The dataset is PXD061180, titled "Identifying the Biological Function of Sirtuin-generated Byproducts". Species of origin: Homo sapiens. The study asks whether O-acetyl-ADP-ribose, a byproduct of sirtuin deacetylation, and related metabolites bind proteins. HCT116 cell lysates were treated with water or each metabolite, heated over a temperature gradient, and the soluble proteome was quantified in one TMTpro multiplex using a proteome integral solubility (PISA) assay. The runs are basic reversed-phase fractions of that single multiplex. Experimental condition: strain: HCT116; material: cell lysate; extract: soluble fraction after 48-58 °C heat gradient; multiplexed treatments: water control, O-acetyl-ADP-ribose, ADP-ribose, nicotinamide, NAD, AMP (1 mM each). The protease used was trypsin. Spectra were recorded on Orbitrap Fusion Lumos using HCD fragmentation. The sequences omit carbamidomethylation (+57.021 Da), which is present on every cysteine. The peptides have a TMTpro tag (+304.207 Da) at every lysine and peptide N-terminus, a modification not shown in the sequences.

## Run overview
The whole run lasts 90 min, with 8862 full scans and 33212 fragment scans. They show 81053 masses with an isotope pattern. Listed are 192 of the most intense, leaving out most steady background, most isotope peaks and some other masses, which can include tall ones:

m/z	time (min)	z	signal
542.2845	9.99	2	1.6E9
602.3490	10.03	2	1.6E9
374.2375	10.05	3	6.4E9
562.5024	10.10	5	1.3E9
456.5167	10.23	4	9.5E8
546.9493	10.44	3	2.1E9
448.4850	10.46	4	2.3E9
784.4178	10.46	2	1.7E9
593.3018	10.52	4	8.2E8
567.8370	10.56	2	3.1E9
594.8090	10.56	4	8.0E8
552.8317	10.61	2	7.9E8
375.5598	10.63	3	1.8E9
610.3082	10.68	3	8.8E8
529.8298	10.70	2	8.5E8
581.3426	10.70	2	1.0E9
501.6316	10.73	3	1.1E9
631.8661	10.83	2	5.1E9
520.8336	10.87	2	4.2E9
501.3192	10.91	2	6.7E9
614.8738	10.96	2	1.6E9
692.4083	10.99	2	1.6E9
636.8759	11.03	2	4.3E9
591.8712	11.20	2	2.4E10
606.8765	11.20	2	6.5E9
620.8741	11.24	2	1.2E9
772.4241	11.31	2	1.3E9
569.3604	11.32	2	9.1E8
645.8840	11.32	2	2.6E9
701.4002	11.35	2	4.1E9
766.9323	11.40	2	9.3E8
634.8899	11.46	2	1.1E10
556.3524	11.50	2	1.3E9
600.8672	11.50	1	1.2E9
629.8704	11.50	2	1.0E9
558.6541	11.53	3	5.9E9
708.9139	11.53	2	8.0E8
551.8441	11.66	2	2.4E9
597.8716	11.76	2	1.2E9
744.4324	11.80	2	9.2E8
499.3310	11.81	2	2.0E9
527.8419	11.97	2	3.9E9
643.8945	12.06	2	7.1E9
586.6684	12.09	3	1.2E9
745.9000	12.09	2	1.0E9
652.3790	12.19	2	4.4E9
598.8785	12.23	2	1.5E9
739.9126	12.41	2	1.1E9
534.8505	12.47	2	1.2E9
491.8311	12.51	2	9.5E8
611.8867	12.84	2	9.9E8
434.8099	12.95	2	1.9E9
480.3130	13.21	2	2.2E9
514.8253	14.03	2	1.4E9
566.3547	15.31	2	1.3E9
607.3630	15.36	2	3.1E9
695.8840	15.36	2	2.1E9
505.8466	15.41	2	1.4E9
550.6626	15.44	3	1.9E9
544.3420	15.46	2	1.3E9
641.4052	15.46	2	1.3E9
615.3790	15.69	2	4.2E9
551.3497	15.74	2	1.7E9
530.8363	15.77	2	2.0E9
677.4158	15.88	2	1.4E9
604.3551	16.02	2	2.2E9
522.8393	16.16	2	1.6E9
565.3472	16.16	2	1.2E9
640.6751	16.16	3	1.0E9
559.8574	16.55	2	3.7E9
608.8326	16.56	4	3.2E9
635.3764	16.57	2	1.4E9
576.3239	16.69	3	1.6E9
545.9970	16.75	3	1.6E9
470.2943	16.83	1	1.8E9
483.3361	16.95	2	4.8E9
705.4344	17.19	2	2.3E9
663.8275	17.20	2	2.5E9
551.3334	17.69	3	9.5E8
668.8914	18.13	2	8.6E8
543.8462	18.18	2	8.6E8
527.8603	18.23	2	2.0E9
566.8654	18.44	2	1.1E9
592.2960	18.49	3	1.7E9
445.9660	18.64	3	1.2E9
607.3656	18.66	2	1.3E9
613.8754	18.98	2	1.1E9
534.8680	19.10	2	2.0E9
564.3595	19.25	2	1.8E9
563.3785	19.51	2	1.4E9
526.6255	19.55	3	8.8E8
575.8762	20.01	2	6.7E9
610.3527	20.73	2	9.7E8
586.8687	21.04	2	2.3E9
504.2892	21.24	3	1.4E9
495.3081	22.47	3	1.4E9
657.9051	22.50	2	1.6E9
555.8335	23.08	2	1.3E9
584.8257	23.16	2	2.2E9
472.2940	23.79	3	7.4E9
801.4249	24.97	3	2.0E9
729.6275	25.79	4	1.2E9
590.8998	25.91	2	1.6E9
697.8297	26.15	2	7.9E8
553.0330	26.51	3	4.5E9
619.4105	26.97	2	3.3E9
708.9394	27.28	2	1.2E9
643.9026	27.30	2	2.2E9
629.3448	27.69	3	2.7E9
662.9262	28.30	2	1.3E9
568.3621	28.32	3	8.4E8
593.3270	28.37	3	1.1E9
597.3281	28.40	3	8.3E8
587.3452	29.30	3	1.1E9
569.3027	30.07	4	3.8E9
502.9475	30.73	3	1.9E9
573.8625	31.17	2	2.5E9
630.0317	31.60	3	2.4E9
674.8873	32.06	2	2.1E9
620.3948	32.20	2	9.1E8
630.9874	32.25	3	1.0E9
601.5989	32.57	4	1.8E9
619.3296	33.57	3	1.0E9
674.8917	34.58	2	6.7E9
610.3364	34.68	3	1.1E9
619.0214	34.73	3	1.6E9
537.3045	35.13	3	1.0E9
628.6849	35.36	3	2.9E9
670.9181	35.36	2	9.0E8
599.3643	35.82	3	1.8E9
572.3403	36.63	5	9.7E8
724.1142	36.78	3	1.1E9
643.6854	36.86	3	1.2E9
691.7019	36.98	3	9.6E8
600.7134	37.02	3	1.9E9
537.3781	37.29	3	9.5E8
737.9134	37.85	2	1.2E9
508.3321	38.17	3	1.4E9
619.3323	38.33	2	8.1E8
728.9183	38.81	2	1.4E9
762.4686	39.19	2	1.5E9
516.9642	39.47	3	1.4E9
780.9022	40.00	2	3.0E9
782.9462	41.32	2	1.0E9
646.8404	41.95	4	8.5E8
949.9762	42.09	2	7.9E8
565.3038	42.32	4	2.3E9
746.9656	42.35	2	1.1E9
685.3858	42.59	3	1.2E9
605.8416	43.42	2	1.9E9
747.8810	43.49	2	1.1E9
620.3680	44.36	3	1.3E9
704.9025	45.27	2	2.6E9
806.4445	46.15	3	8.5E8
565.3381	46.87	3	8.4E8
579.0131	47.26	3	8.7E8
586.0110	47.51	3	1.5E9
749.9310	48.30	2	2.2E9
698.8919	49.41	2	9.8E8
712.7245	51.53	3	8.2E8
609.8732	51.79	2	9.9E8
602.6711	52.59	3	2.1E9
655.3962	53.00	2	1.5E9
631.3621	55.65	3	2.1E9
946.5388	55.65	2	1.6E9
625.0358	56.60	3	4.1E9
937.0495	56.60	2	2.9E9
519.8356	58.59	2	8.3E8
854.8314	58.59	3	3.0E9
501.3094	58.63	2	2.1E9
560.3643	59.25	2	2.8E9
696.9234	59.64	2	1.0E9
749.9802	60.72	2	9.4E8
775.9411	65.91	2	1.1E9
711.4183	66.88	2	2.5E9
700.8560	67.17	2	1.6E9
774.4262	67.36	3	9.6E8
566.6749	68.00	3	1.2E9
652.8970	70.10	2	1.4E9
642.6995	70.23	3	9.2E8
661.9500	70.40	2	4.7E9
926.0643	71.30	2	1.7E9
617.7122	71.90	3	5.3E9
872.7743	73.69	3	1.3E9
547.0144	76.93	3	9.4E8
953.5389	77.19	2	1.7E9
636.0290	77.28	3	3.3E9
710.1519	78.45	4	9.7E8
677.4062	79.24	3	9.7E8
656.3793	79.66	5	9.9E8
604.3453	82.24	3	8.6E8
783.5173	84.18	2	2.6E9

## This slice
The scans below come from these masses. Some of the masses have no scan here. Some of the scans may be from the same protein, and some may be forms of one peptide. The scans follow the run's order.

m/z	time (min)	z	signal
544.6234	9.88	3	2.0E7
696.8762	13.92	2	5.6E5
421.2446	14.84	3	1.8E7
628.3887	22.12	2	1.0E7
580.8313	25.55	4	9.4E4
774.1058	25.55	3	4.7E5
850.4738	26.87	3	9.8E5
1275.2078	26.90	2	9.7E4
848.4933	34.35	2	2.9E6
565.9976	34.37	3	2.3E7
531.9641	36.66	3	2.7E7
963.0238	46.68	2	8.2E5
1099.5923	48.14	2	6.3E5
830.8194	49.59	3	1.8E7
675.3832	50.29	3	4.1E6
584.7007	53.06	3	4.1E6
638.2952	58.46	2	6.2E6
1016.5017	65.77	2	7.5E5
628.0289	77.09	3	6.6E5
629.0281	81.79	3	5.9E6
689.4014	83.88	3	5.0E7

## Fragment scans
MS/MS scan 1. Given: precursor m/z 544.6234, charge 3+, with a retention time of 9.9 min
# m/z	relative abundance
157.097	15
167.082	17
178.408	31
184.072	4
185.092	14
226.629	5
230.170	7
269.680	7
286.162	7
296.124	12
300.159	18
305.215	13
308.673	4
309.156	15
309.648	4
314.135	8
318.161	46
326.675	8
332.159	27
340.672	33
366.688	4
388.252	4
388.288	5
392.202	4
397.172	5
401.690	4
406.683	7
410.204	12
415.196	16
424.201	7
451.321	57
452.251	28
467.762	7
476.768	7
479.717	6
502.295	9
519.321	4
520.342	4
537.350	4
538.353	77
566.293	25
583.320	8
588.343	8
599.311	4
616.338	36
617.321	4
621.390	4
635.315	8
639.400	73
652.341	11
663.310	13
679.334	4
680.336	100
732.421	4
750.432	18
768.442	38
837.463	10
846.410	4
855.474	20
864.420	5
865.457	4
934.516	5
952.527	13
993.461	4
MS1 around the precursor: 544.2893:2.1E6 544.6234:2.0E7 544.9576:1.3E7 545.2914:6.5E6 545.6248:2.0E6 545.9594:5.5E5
Ranked matches:
1) M(ox)NNPSETSK, firm, 99%
Identified fragments: 157.097 -> int(PS-CO), 167.082 -> int(PS-H2O), 185.092 -> int(PS), 269.680 -> y_2 2+, 296.124 -> int(PSE-H2O), 305.215 -> cleaved tag, 314.135 -> int(PSE), 451.321 -> y_1, 452.251 -> b_1, 467.762 -> y_6-H2O 2+, 476.768 -> y_6 2+, 502.295 -> b_2-CH4SO, 520.342 -> y_2-H2O, 538.353 -> y_2, 566.293 -> b_2, 616.338 -> b_3-CH4SO, 621.390 -> y_3-H2O, 639.400 -> y_3, 652.341 -> a_3, 663.310 -> b_3-NH3, 680.336 -> b_3, 750.432 -> y_4-H2O, 768.442 -> y_4, 837.463 -> y_5-H2O, 846.410 -> b_5-H2O, 855.474 -> y_5, 864.420 -> b_5, 934.516 -> y_6-H2O, 952.527 -> y_6, 993.461 -> b_6

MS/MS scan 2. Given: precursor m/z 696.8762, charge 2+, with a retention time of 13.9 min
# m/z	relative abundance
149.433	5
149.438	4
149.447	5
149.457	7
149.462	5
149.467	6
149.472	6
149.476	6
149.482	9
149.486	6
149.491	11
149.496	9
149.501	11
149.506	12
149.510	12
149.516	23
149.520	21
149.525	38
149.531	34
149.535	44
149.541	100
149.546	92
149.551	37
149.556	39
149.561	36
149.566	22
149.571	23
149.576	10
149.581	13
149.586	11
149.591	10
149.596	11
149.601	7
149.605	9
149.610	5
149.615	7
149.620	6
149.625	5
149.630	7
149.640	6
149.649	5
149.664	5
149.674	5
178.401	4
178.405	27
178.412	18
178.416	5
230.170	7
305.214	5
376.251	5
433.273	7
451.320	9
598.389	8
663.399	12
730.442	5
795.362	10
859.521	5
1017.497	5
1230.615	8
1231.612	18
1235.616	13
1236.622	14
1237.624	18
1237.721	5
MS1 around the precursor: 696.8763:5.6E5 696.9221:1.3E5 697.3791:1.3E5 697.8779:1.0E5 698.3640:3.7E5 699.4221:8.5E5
Ranked matches:
1) AGSCDFK, speculative, 30%
2) another sequence or form, fair, 70%
Identified fragments: 305.214 -> cleaved tag, 376.251 -> b_1, 433.273 -> b_2, 451.320 -> y_1, 598.389 -> y_2, 795.362 -> b_5, 1017.497 -> y_6

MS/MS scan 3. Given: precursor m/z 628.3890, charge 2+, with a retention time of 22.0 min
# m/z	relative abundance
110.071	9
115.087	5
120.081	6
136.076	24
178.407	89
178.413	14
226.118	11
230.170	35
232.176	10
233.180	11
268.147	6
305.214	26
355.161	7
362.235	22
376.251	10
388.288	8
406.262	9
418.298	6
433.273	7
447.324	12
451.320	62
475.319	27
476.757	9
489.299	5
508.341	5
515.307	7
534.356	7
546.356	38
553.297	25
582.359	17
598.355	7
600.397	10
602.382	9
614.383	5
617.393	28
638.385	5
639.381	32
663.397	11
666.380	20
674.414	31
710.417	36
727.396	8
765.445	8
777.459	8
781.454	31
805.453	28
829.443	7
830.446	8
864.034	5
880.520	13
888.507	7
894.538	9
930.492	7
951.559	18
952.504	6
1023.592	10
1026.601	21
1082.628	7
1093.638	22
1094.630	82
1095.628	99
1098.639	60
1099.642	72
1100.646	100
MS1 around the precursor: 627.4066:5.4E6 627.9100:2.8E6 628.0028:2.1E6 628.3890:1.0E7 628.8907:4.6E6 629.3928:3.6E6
Ranked matches:
1) GIAAGMK, firm, 99%
Identified fragments: 305.214 -> cleaved tag, 362.235 -> b_1, 447.324 -> a_2, 451.320 -> y_1, 475.319 -> b_2, 546.356 -> b_3, 582.359 -> y_2, 617.393 -> b_4, 639.381 -> y_3, 674.414 -> b_5, 710.417 -> y_4, 777.459 -> a_6, 781.454 -> y_5, 805.453 -> b_6, 894.538 -> y_6

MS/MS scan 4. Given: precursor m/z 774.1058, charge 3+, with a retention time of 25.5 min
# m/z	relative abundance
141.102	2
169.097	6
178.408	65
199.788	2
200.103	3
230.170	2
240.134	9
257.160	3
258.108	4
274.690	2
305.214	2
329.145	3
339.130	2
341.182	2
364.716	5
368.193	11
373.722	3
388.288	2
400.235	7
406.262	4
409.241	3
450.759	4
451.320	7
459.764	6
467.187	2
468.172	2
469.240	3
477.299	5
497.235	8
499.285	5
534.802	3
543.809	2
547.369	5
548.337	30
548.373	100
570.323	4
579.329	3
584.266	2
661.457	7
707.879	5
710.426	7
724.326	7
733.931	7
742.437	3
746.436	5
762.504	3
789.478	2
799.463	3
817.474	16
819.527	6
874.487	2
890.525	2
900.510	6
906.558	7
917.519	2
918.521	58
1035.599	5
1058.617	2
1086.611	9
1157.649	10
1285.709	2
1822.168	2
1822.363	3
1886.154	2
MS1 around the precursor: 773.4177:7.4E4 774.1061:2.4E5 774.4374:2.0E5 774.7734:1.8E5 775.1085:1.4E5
Ranked matches:
1) TAAPTATPAAQESGTIPK, firm, 99%
Identified fragments: 141.102 -> int(AP-CO), 169.097 -> int(AP), 200.103 -> int(AQ), 240.134 -> int(AAP), 258.108 -> int(QE), 274.690 -> y_2 2+, 305.214 -> cleaved tag, 329.145 -> int(AQE), 341.182 -> int(AAPT), 368.193 -> int(PAAQ), 406.262 -> b_1, 451.320 -> y_1, 477.299 -> b_2, 497.235 -> int(PAAQE), 548.337 -> b_3, 548.373 -> y_2, 584.266 -> int(PAAQES), 661.457 -> y_3, 746.436 -> b_5, 762.504 -> y_4, 789.478 -> a_6, 799.463 -> b_6-H2O, 817.474 -> b_6, 819.527 -> y_5, 890.525 -> a_7, 900.510 -> b_7-H2O, 906.558 -> y_6, 918.521 -> b_7, 1035.599 -> y_7, 1058.617 -> a_9, 1086.611 -> b_9, 1157.649 -> b_10, 1285.709 -> b_11

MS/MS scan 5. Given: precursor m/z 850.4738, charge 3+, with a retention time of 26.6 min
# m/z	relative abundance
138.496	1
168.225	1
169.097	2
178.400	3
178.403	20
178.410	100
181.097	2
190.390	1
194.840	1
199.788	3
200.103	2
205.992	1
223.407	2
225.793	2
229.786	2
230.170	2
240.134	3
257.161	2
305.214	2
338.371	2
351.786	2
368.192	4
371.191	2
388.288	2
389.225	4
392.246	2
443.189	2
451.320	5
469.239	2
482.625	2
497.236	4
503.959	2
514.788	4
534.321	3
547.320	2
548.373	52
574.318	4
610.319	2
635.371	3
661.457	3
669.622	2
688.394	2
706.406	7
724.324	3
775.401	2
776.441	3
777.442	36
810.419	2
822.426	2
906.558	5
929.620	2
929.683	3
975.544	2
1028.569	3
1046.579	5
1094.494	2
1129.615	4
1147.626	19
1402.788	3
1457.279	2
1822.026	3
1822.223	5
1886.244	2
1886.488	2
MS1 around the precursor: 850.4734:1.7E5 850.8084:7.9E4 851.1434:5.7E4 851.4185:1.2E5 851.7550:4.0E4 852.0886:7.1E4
Against scan 4, this peptide measures about 229.10 Da heavier. Recurring here: that scan's y_1, y_2, y_3 and y_6. Shifted by that mass: scan 4's b_1 to 635.371 (b_4 here), b_2 to 706.406 (b_5 here), b_3 to 777.442 (b_6 here), b_5 to 975.544 (b_8 here), b_6 to 1046.579 (b_9 here).
Ranked matches:
1) SAATAAPTATPAAQESGTIPK, firm, 99%
Identified fragments: 169.097 -> int(AP), 200.103 -> int(AQ), 240.134 -> int(AAP), 305.214 -> cleaved tag, 368.192 -> int(PAAQ), 371.191 -> int(PTAT), 392.246 -> b_1, 451.320 -> y_1, 497.236 -> int(PAAQE), 534.321 -> b_3, 548.373 -> y_2, 635.371 -> b_4, 661.457 -> y_3, 688.394 -> b_5-H2O, 706.406 -> b_5, 777.442 -> b_6, 906.558 -> y_6, 975.544 -> b_8, 1028.569 -> b_9-H2O, 1046.579 -> b_9, 1129.615 -> b_10-H2O, 1147.626 -> b_10, 1402.788 -> y_11

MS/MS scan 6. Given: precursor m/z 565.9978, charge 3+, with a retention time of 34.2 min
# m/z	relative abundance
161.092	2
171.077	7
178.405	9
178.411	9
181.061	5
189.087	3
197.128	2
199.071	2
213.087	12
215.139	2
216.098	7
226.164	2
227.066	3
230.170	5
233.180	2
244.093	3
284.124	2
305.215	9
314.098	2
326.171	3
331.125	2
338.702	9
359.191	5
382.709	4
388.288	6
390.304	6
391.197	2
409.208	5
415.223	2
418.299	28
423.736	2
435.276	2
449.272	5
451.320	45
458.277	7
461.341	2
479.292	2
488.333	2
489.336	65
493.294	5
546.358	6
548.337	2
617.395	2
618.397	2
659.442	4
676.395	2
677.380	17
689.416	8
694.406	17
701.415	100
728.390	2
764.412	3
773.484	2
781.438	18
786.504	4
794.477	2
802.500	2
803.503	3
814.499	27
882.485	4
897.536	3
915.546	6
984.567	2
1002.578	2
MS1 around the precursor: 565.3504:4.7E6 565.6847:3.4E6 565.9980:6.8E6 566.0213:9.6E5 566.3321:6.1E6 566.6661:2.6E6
Ranked matches:
1) IAPDLTSQDK, firm, 99%
Identified fragments: 161.092 -> int(TS-CO), 171.077 -> int(TS-H2O), 189.087 -> int(TS), 197.128 -> int(LT-H2O), 213.087 -> int(PD), 215.139 -> int(LT), 216.098 -> int(SQ), 226.164 -> y_1 2+, 244.093 -> int(QD), 284.124 -> int(APD), 305.215 -> cleaved tag, 326.171 -> int(PDL), 331.125 -> int(SQD), 338.702 -> y_3-H2O 2+, 382.709 -> y_4-NH3 2+, 390.304 -> a_1, 418.299 -> b_1, 451.320 -> y_1, 461.341 -> a_2, 489.336 -> b_2, 548.337 -> y_2-H2O, 676.395 -> y_3-H2O, 677.380 -> y_3-NH3, 694.406 -> y_3, 701.415 -> b_4, 764.412 -> y_4-NH3, 781.438 -> y_4, 786.504 -> a_5, 814.499 -> b_5, 882.485 -> y_5, 897.536 -> b_6-H2O, 915.546 -> b_6, 984.567 -> b_7-H2O, 1002.578 -> b_7

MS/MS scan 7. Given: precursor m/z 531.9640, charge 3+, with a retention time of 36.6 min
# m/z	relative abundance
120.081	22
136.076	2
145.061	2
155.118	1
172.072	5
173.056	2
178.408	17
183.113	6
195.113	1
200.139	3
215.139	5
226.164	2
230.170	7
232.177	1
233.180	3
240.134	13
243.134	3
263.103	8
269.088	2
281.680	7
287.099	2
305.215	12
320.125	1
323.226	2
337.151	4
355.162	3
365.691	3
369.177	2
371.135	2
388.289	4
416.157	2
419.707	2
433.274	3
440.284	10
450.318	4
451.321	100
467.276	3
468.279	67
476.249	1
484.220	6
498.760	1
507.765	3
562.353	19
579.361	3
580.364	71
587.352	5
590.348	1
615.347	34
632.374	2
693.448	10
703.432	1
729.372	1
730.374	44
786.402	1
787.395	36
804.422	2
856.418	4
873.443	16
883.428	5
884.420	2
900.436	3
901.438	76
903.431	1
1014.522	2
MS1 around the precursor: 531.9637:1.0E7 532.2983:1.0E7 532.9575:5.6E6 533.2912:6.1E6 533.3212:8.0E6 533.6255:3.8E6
Ranked matches:
1) YFDGNLEK, firm, 99%
Identified fragments: 120.081 -> imm(F), 136.076 -> imm(Y), 145.061 -> int(DG-CO), 172.072 -> int(GN), 173.056 -> int(DG), 215.139 -> int(LE-CO), 226.164 -> y_1 2+, 243.134 -> int(LE), 263.103 -> int(FD), 281.680 -> y_2-H2O 2+, 287.099 -> int(DGN), 305.215 -> cleaved tag, 320.125 -> int(FDG), 440.284 -> a_1, 451.321 -> y_1, 468.279 -> b_1, 562.353 -> y_2-H2O, 580.364 -> y_2, 587.352 -> a_2, 615.347 -> b_2, 693.448 -> y_3, 730.374 -> b_3, 787.395 -> b_4, 873.443 -> a_5, 883.428 -> b_5-H2O, 884.420 -> b_5-NH3, 901.438 -> b_5, 1014.522 -> b_6

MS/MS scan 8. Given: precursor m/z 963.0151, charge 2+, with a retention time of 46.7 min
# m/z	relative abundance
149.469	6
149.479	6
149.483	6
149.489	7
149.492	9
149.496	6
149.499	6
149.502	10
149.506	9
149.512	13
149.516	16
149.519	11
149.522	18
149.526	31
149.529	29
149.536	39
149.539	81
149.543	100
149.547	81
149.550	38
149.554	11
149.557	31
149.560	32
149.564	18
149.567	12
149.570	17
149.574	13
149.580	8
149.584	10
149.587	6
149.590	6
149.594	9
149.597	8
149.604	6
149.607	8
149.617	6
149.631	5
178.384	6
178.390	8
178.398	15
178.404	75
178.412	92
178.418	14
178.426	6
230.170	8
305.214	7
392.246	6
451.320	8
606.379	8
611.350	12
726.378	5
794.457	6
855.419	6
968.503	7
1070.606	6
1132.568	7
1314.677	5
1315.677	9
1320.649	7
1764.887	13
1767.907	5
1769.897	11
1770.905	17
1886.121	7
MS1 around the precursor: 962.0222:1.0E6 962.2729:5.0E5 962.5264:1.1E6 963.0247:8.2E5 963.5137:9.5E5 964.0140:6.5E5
Ranked matches:
1) STLSTYLEDCK, good, 90%
Identified fragments: 305.214 -> cleaved tag, 392.246 -> b_1, 451.320 -> y_1, 606.379 -> b_3, 611.350 -> y_2, 726.378 -> y_3, 794.457 -> b_5, 855.419 -> y_4, 968.503 -> y_5, 1070.606 -> b_7, 1314.677 -> b_9

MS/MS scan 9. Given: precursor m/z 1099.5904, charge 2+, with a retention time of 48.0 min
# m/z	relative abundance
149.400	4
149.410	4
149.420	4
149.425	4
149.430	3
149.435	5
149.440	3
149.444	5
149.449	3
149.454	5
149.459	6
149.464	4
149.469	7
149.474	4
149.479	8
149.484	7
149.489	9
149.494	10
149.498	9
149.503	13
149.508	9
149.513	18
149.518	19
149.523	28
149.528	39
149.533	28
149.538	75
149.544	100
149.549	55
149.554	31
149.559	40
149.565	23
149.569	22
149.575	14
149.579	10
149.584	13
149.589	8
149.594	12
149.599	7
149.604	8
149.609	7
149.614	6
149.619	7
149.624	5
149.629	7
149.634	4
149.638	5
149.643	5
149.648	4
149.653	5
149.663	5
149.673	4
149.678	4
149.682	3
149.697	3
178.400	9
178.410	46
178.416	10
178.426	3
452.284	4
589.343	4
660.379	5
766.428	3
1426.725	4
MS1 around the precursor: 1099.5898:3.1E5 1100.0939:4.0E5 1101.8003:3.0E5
Ranked matches:
1) FHAIGCLETVEGEK, tentative, 60%
2) another sequence or form, tentative, 40%
Identified fragments: 452.284 -> b_1, 589.343 -> b_2, 660.379 -> b_3, 766.428 -> y_4

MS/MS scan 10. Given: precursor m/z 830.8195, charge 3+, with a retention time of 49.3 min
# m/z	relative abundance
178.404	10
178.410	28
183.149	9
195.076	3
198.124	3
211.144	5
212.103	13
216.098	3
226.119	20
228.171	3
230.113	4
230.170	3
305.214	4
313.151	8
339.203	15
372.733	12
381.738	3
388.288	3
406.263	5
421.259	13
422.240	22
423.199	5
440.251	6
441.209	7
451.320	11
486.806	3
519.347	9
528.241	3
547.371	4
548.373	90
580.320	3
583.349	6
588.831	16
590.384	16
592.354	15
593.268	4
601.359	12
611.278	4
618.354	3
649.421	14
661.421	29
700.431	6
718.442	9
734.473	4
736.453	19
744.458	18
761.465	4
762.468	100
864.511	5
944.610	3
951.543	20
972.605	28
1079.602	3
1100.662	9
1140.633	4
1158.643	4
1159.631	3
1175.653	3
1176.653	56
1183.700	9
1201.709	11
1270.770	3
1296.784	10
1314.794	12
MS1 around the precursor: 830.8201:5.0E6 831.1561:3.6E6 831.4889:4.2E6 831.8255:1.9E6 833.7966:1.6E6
Ranked matches:
1) TIAATPIQTLPQSQSTPK, firm, 99%
Identified fragments: 183.149 -> int(PI-CO), 198.124 -> int(PQ-CO), 211.144 -> int(PI), 212.103 -> int(QT-H2O), 216.098 -> int(QS), 226.119 -> int(PQ), 230.113 -> int(QT), 305.214 -> cleaved tag, 313.151 -> int(PQS), 339.203 -> int(PIQ), 406.263 -> b_1, 440.251 -> int(TPIQ), 441.209 -> int(PQSQ), 451.320 -> y_1, 519.347 -> b_2, 528.241 -> int(PQSQS), 548.373 -> y_2, 580.320 -> y_8-NH3 2+, 588.831 -> y_8 2+, 590.384 -> b_3, 649.421 -> y_3, 661.421 -> b_4, 718.442 -> y_4-H2O, 734.473 -> a_5, 736.453 -> y_4, 744.458 -> b_5-H2O, 762.468 -> b_5, 864.511 -> y_5, 944.610 -> a_7, 951.543 -> y_6, 972.605 -> b_7, 1079.602 -> y_7, 1100.662 -> b_8, 1158.643 -> y_8-H2O, 1159.631 -> y_8-NH3, 1176.653 -> y_8, 1183.700 -> b_9-H2O, 1201.709 -> b_9, 1296.784 -> b_10-H2O, 1314.794 -> b_10

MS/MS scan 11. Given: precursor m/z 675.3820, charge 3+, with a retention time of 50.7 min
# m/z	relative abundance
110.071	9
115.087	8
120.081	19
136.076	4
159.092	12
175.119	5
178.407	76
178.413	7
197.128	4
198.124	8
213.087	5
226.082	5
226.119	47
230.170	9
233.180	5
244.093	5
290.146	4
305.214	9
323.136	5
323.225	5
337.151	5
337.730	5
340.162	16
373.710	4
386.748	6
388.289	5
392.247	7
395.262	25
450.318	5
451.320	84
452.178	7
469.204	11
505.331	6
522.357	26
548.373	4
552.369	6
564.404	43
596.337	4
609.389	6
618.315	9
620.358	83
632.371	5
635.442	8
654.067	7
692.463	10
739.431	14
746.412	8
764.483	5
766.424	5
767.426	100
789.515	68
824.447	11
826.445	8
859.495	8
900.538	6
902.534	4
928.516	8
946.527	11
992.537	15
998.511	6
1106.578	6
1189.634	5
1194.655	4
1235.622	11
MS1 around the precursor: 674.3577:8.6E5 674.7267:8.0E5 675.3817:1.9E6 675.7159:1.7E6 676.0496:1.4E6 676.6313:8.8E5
Ranked matches:
1) SLDFPQNEPQIK, firm, 99%
Identified fragments: 120.081 -> imm(F), 198.124 -> int(PQ-CO), 226.082 -> int(NE-H2O), 226.119 -> int(PQ), 244.093 -> int(NE), 305.214 -> cleaved tag, 340.162 -> int(PQN), 386.748 -> y_4-NH3 2+, 392.247 -> b_1, 395.262 -> y_4 2+, 451.320 -> y_1, 469.204 -> int(PQNE), 505.331 -> b_2, 564.404 -> y_2, 620.358 -> b_3, 692.463 -> y_3, 739.431 -> a_4, 767.426 -> b_4, 789.515 -> y_4, 992.537 -> b_6, 1106.578 -> b_7, 1235.622 -> b_8

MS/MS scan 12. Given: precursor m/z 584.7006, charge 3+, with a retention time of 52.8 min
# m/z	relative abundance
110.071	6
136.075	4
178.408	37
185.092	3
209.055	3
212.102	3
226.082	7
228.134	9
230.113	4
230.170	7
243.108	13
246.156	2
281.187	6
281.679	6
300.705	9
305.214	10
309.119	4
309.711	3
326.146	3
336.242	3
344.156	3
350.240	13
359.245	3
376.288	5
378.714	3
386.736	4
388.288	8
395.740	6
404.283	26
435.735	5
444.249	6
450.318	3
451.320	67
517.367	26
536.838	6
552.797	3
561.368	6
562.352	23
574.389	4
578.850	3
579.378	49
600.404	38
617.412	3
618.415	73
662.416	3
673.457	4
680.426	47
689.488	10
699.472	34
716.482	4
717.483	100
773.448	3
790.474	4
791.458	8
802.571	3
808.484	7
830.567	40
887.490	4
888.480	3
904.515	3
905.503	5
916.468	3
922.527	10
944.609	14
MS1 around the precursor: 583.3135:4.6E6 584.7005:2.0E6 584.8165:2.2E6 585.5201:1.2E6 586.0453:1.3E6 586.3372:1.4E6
Ranked matches:
1) VLTVINQTQK, firm, 99%
Identified fragments: 212.102 -> int(QT-H2O), 228.134 -> int(IN), 230.113 -> int(QT), 243.108 -> int(NQ), 281.679 -> y_2-NH3 2+, 305.214 -> cleaved tag, 326.146 -> int(NQT-H2O), 344.156 -> int(NQT), 376.288 -> a_1, 395.740 -> y_4-H2O 2+, 404.283 -> b_1, 451.320 -> y_1, 517.367 -> b_2, 561.368 -> y_2-H2O, 562.352 -> y_2-NH3, 579.378 -> y_2, 600.404 -> b_3-H2O, 618.415 -> b_3, 662.416 -> y_3-H2O, 680.426 -> y_3, 689.488 -> a_4, 699.472 -> b_4-H2O, 717.483 -> b_4, 790.474 -> y_4-H2O, 791.458 -> y_4-NH3, 802.571 -> a_5, 808.484 -> y_4, 830.567 -> b_5, 904.515 -> y_5-H2O, 905.503 -> y_5-NH3, 922.527 -> y_5, 944.609 -> b_6

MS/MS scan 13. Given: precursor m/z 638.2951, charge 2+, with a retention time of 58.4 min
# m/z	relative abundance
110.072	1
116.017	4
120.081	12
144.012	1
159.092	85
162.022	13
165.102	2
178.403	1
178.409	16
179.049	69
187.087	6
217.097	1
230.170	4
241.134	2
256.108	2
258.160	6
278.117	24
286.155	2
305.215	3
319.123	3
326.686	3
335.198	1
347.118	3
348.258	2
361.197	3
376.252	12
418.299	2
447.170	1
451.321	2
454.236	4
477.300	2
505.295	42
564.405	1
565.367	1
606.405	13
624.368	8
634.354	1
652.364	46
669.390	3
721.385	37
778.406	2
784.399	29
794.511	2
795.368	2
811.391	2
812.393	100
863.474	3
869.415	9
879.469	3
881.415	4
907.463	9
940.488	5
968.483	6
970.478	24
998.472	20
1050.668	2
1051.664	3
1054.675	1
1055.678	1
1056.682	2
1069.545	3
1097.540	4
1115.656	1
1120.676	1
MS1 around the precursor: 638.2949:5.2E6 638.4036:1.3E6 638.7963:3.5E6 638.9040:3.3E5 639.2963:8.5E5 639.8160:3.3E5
Ranked matches:
1) AEFCWVC, firm, 99%
Identified fragments: 120.081 -> imm(F), 159.092 -> imm(W), 179.049 -> y_1, 258.160 -> int(WV-CO), 278.117 -> y_2, 286.155 -> int(WV), 305.215 -> cleaved tag, 319.123 -> int(CW-CO), 347.118 -> int(CW), 348.258 -> a_1, 376.252 -> b_1, 477.300 -> a_2, 505.295 -> b_2, 624.368 -> a_3, 634.354 -> b_3-H2O, 652.364 -> b_3, 784.399 -> a_4, 812.393 -> b_4, 970.478 -> a_5, 998.472 -> b_5, 1069.545 -> a_6, 1097.540 -> b_6

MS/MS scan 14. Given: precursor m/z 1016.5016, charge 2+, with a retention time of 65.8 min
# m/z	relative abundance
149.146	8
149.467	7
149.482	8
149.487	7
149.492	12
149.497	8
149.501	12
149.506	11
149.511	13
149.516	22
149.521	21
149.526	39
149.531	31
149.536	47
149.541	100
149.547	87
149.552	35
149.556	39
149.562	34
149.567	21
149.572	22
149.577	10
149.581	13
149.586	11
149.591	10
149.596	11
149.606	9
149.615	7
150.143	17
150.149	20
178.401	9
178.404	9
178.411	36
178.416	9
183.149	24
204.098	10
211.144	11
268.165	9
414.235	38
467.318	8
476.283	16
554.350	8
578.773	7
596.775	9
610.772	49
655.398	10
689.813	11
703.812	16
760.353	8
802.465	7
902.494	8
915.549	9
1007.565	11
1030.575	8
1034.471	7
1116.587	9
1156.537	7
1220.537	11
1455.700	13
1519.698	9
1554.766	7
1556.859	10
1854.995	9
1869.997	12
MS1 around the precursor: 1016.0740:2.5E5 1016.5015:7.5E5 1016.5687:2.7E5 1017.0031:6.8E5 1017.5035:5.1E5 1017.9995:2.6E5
Ranked matches:
1) M(ox)HCAVDGEWLVPIGQ, tentative, 60%
2) another sequence or form, tentative, 40%
Identified fragments: 204.098 -> y_2, 414.235 -> y_4, 610.772 -> b_8 2+, 703.812 -> b_9 2+, 760.353 -> b_10 2+, 1034.471 -> b_6, 1156.537 -> b_8-CH4SO, 1220.537 -> b_8, 1455.700 -> b_10-CH4SO, 1519.698 -> b_10, 1554.766 -> b_11-CH4SO

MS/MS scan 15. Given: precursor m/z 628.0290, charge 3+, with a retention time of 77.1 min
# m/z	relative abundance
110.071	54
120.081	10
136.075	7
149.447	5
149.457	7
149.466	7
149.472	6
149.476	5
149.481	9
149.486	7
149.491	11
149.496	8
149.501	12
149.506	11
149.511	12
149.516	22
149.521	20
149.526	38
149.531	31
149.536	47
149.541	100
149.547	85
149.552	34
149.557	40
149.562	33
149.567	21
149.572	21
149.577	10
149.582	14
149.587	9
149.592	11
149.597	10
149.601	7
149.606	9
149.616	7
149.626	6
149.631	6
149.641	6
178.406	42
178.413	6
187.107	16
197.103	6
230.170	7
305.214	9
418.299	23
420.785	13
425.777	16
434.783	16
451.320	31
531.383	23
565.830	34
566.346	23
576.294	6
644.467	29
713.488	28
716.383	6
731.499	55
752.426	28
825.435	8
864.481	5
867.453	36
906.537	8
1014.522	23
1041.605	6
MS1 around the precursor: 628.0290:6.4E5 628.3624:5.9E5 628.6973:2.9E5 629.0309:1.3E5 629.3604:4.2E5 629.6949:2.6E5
Ranked matches:
1) ILLSHFN(deam)WDK, firm, 99%
Identified fragments: 110.071 -> imm(H), 120.081 -> imm(F), 305.214 -> cleaved tag, 418.299 -> b_1, 425.777 -> b_5-H2O 2+, 434.783 -> b_5 2+, 451.320 -> y_1, 531.383 -> b_2, 565.830 -> b_7 2+, 566.346 -> y_2, 576.294 -> y_6 2+, 644.467 -> b_3, 713.488 -> b_4-H2O, 716.383 -> b_9 2+, 731.499 -> b_4, 752.426 -> y_3, 867.453 -> y_4, 1014.522 -> y_5

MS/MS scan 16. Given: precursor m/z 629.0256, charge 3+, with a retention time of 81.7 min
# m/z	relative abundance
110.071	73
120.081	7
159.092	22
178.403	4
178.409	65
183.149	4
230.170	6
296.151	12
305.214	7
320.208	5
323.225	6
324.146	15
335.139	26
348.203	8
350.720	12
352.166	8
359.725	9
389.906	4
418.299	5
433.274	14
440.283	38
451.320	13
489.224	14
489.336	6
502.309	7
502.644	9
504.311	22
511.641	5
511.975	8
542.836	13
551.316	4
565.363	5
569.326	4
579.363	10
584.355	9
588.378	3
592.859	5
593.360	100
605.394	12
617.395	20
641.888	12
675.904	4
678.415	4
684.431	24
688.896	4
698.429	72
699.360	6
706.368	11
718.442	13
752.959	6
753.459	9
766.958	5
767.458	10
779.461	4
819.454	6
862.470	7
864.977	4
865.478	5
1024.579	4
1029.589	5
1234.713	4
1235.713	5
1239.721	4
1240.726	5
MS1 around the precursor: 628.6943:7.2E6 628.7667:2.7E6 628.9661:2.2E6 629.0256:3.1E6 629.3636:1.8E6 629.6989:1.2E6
Ranked matches: unassigned

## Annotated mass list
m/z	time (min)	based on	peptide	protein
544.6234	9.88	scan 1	M(ox)NNPSETSK	POU2F1
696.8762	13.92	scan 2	AGSCDFK (only a guess)	ARPC1A (or a close relative), if the peptide is right
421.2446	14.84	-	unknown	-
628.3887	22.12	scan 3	GIAAGMK	EPHA2 (or a close relative)
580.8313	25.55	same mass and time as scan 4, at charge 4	TAAPTATPAAQESGTIPK	AGPS
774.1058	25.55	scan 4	TAAPTATPAAQESGTIPK	AGPS
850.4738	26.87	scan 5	SAATAAPTATPAAQESGTIPK	AGPS
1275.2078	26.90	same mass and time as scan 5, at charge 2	SAATAAPTATPAAQESGTIPK	AGPS
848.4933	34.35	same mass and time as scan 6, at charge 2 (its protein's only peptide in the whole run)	IAPDLTSQDK	DHODH (rests on one peptide)
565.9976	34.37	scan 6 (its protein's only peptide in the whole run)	IAPDLTSQDK	DHODH (rests on one peptide)
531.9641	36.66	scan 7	YFDGNLEK	ARIH1
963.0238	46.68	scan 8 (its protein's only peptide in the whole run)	STLSTYLEDCK	COMMD3 (rests on one peptide)
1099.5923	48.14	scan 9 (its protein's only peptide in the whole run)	FHAIGCLETVEGEK (uncertain)	TRAF2, if the peptide is right (rests on one peptide)
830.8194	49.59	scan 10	TIAATPIQTLPQSQSTPK	POU2F1
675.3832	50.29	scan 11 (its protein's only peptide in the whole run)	SLDFPQNEPQIK	SRFBP1 (rests on one peptide)
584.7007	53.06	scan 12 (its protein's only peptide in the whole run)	VLTVINQTQK	RPL35 (rests on one peptide)
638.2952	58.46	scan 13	AEFCWVC	ARIH1
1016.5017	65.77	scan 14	M(ox)HCAVDGEWLVPIGQ (uncertain)	EPHA2, if the peptide is right
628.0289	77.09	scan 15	ILLSHFN(deam)WDK	ARIH1
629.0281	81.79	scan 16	unknown	-
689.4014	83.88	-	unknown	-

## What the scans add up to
- Scans 1 and 10: 2 peptides of POU domain, class 2, transcription factor 1 (POU2F1, P14859). These scans cover residues 1-9 and 255-272 of its 743 residues.
- Scans 4 and 5: 2 peptides of Alkyldihydroxyacetonephosphate synthase, peroxisomal (AGPS, O00116). These scans cover residues 65-85 of its 658 residues.
- Scans 7, 13 and 15: 3 peptides of E3 ubiquitin-protein ligase ARIH1 (ARIH1, Q9Y4X5). These scans cover residues 133-142, 149-156 and 369-375 of its 557 residues.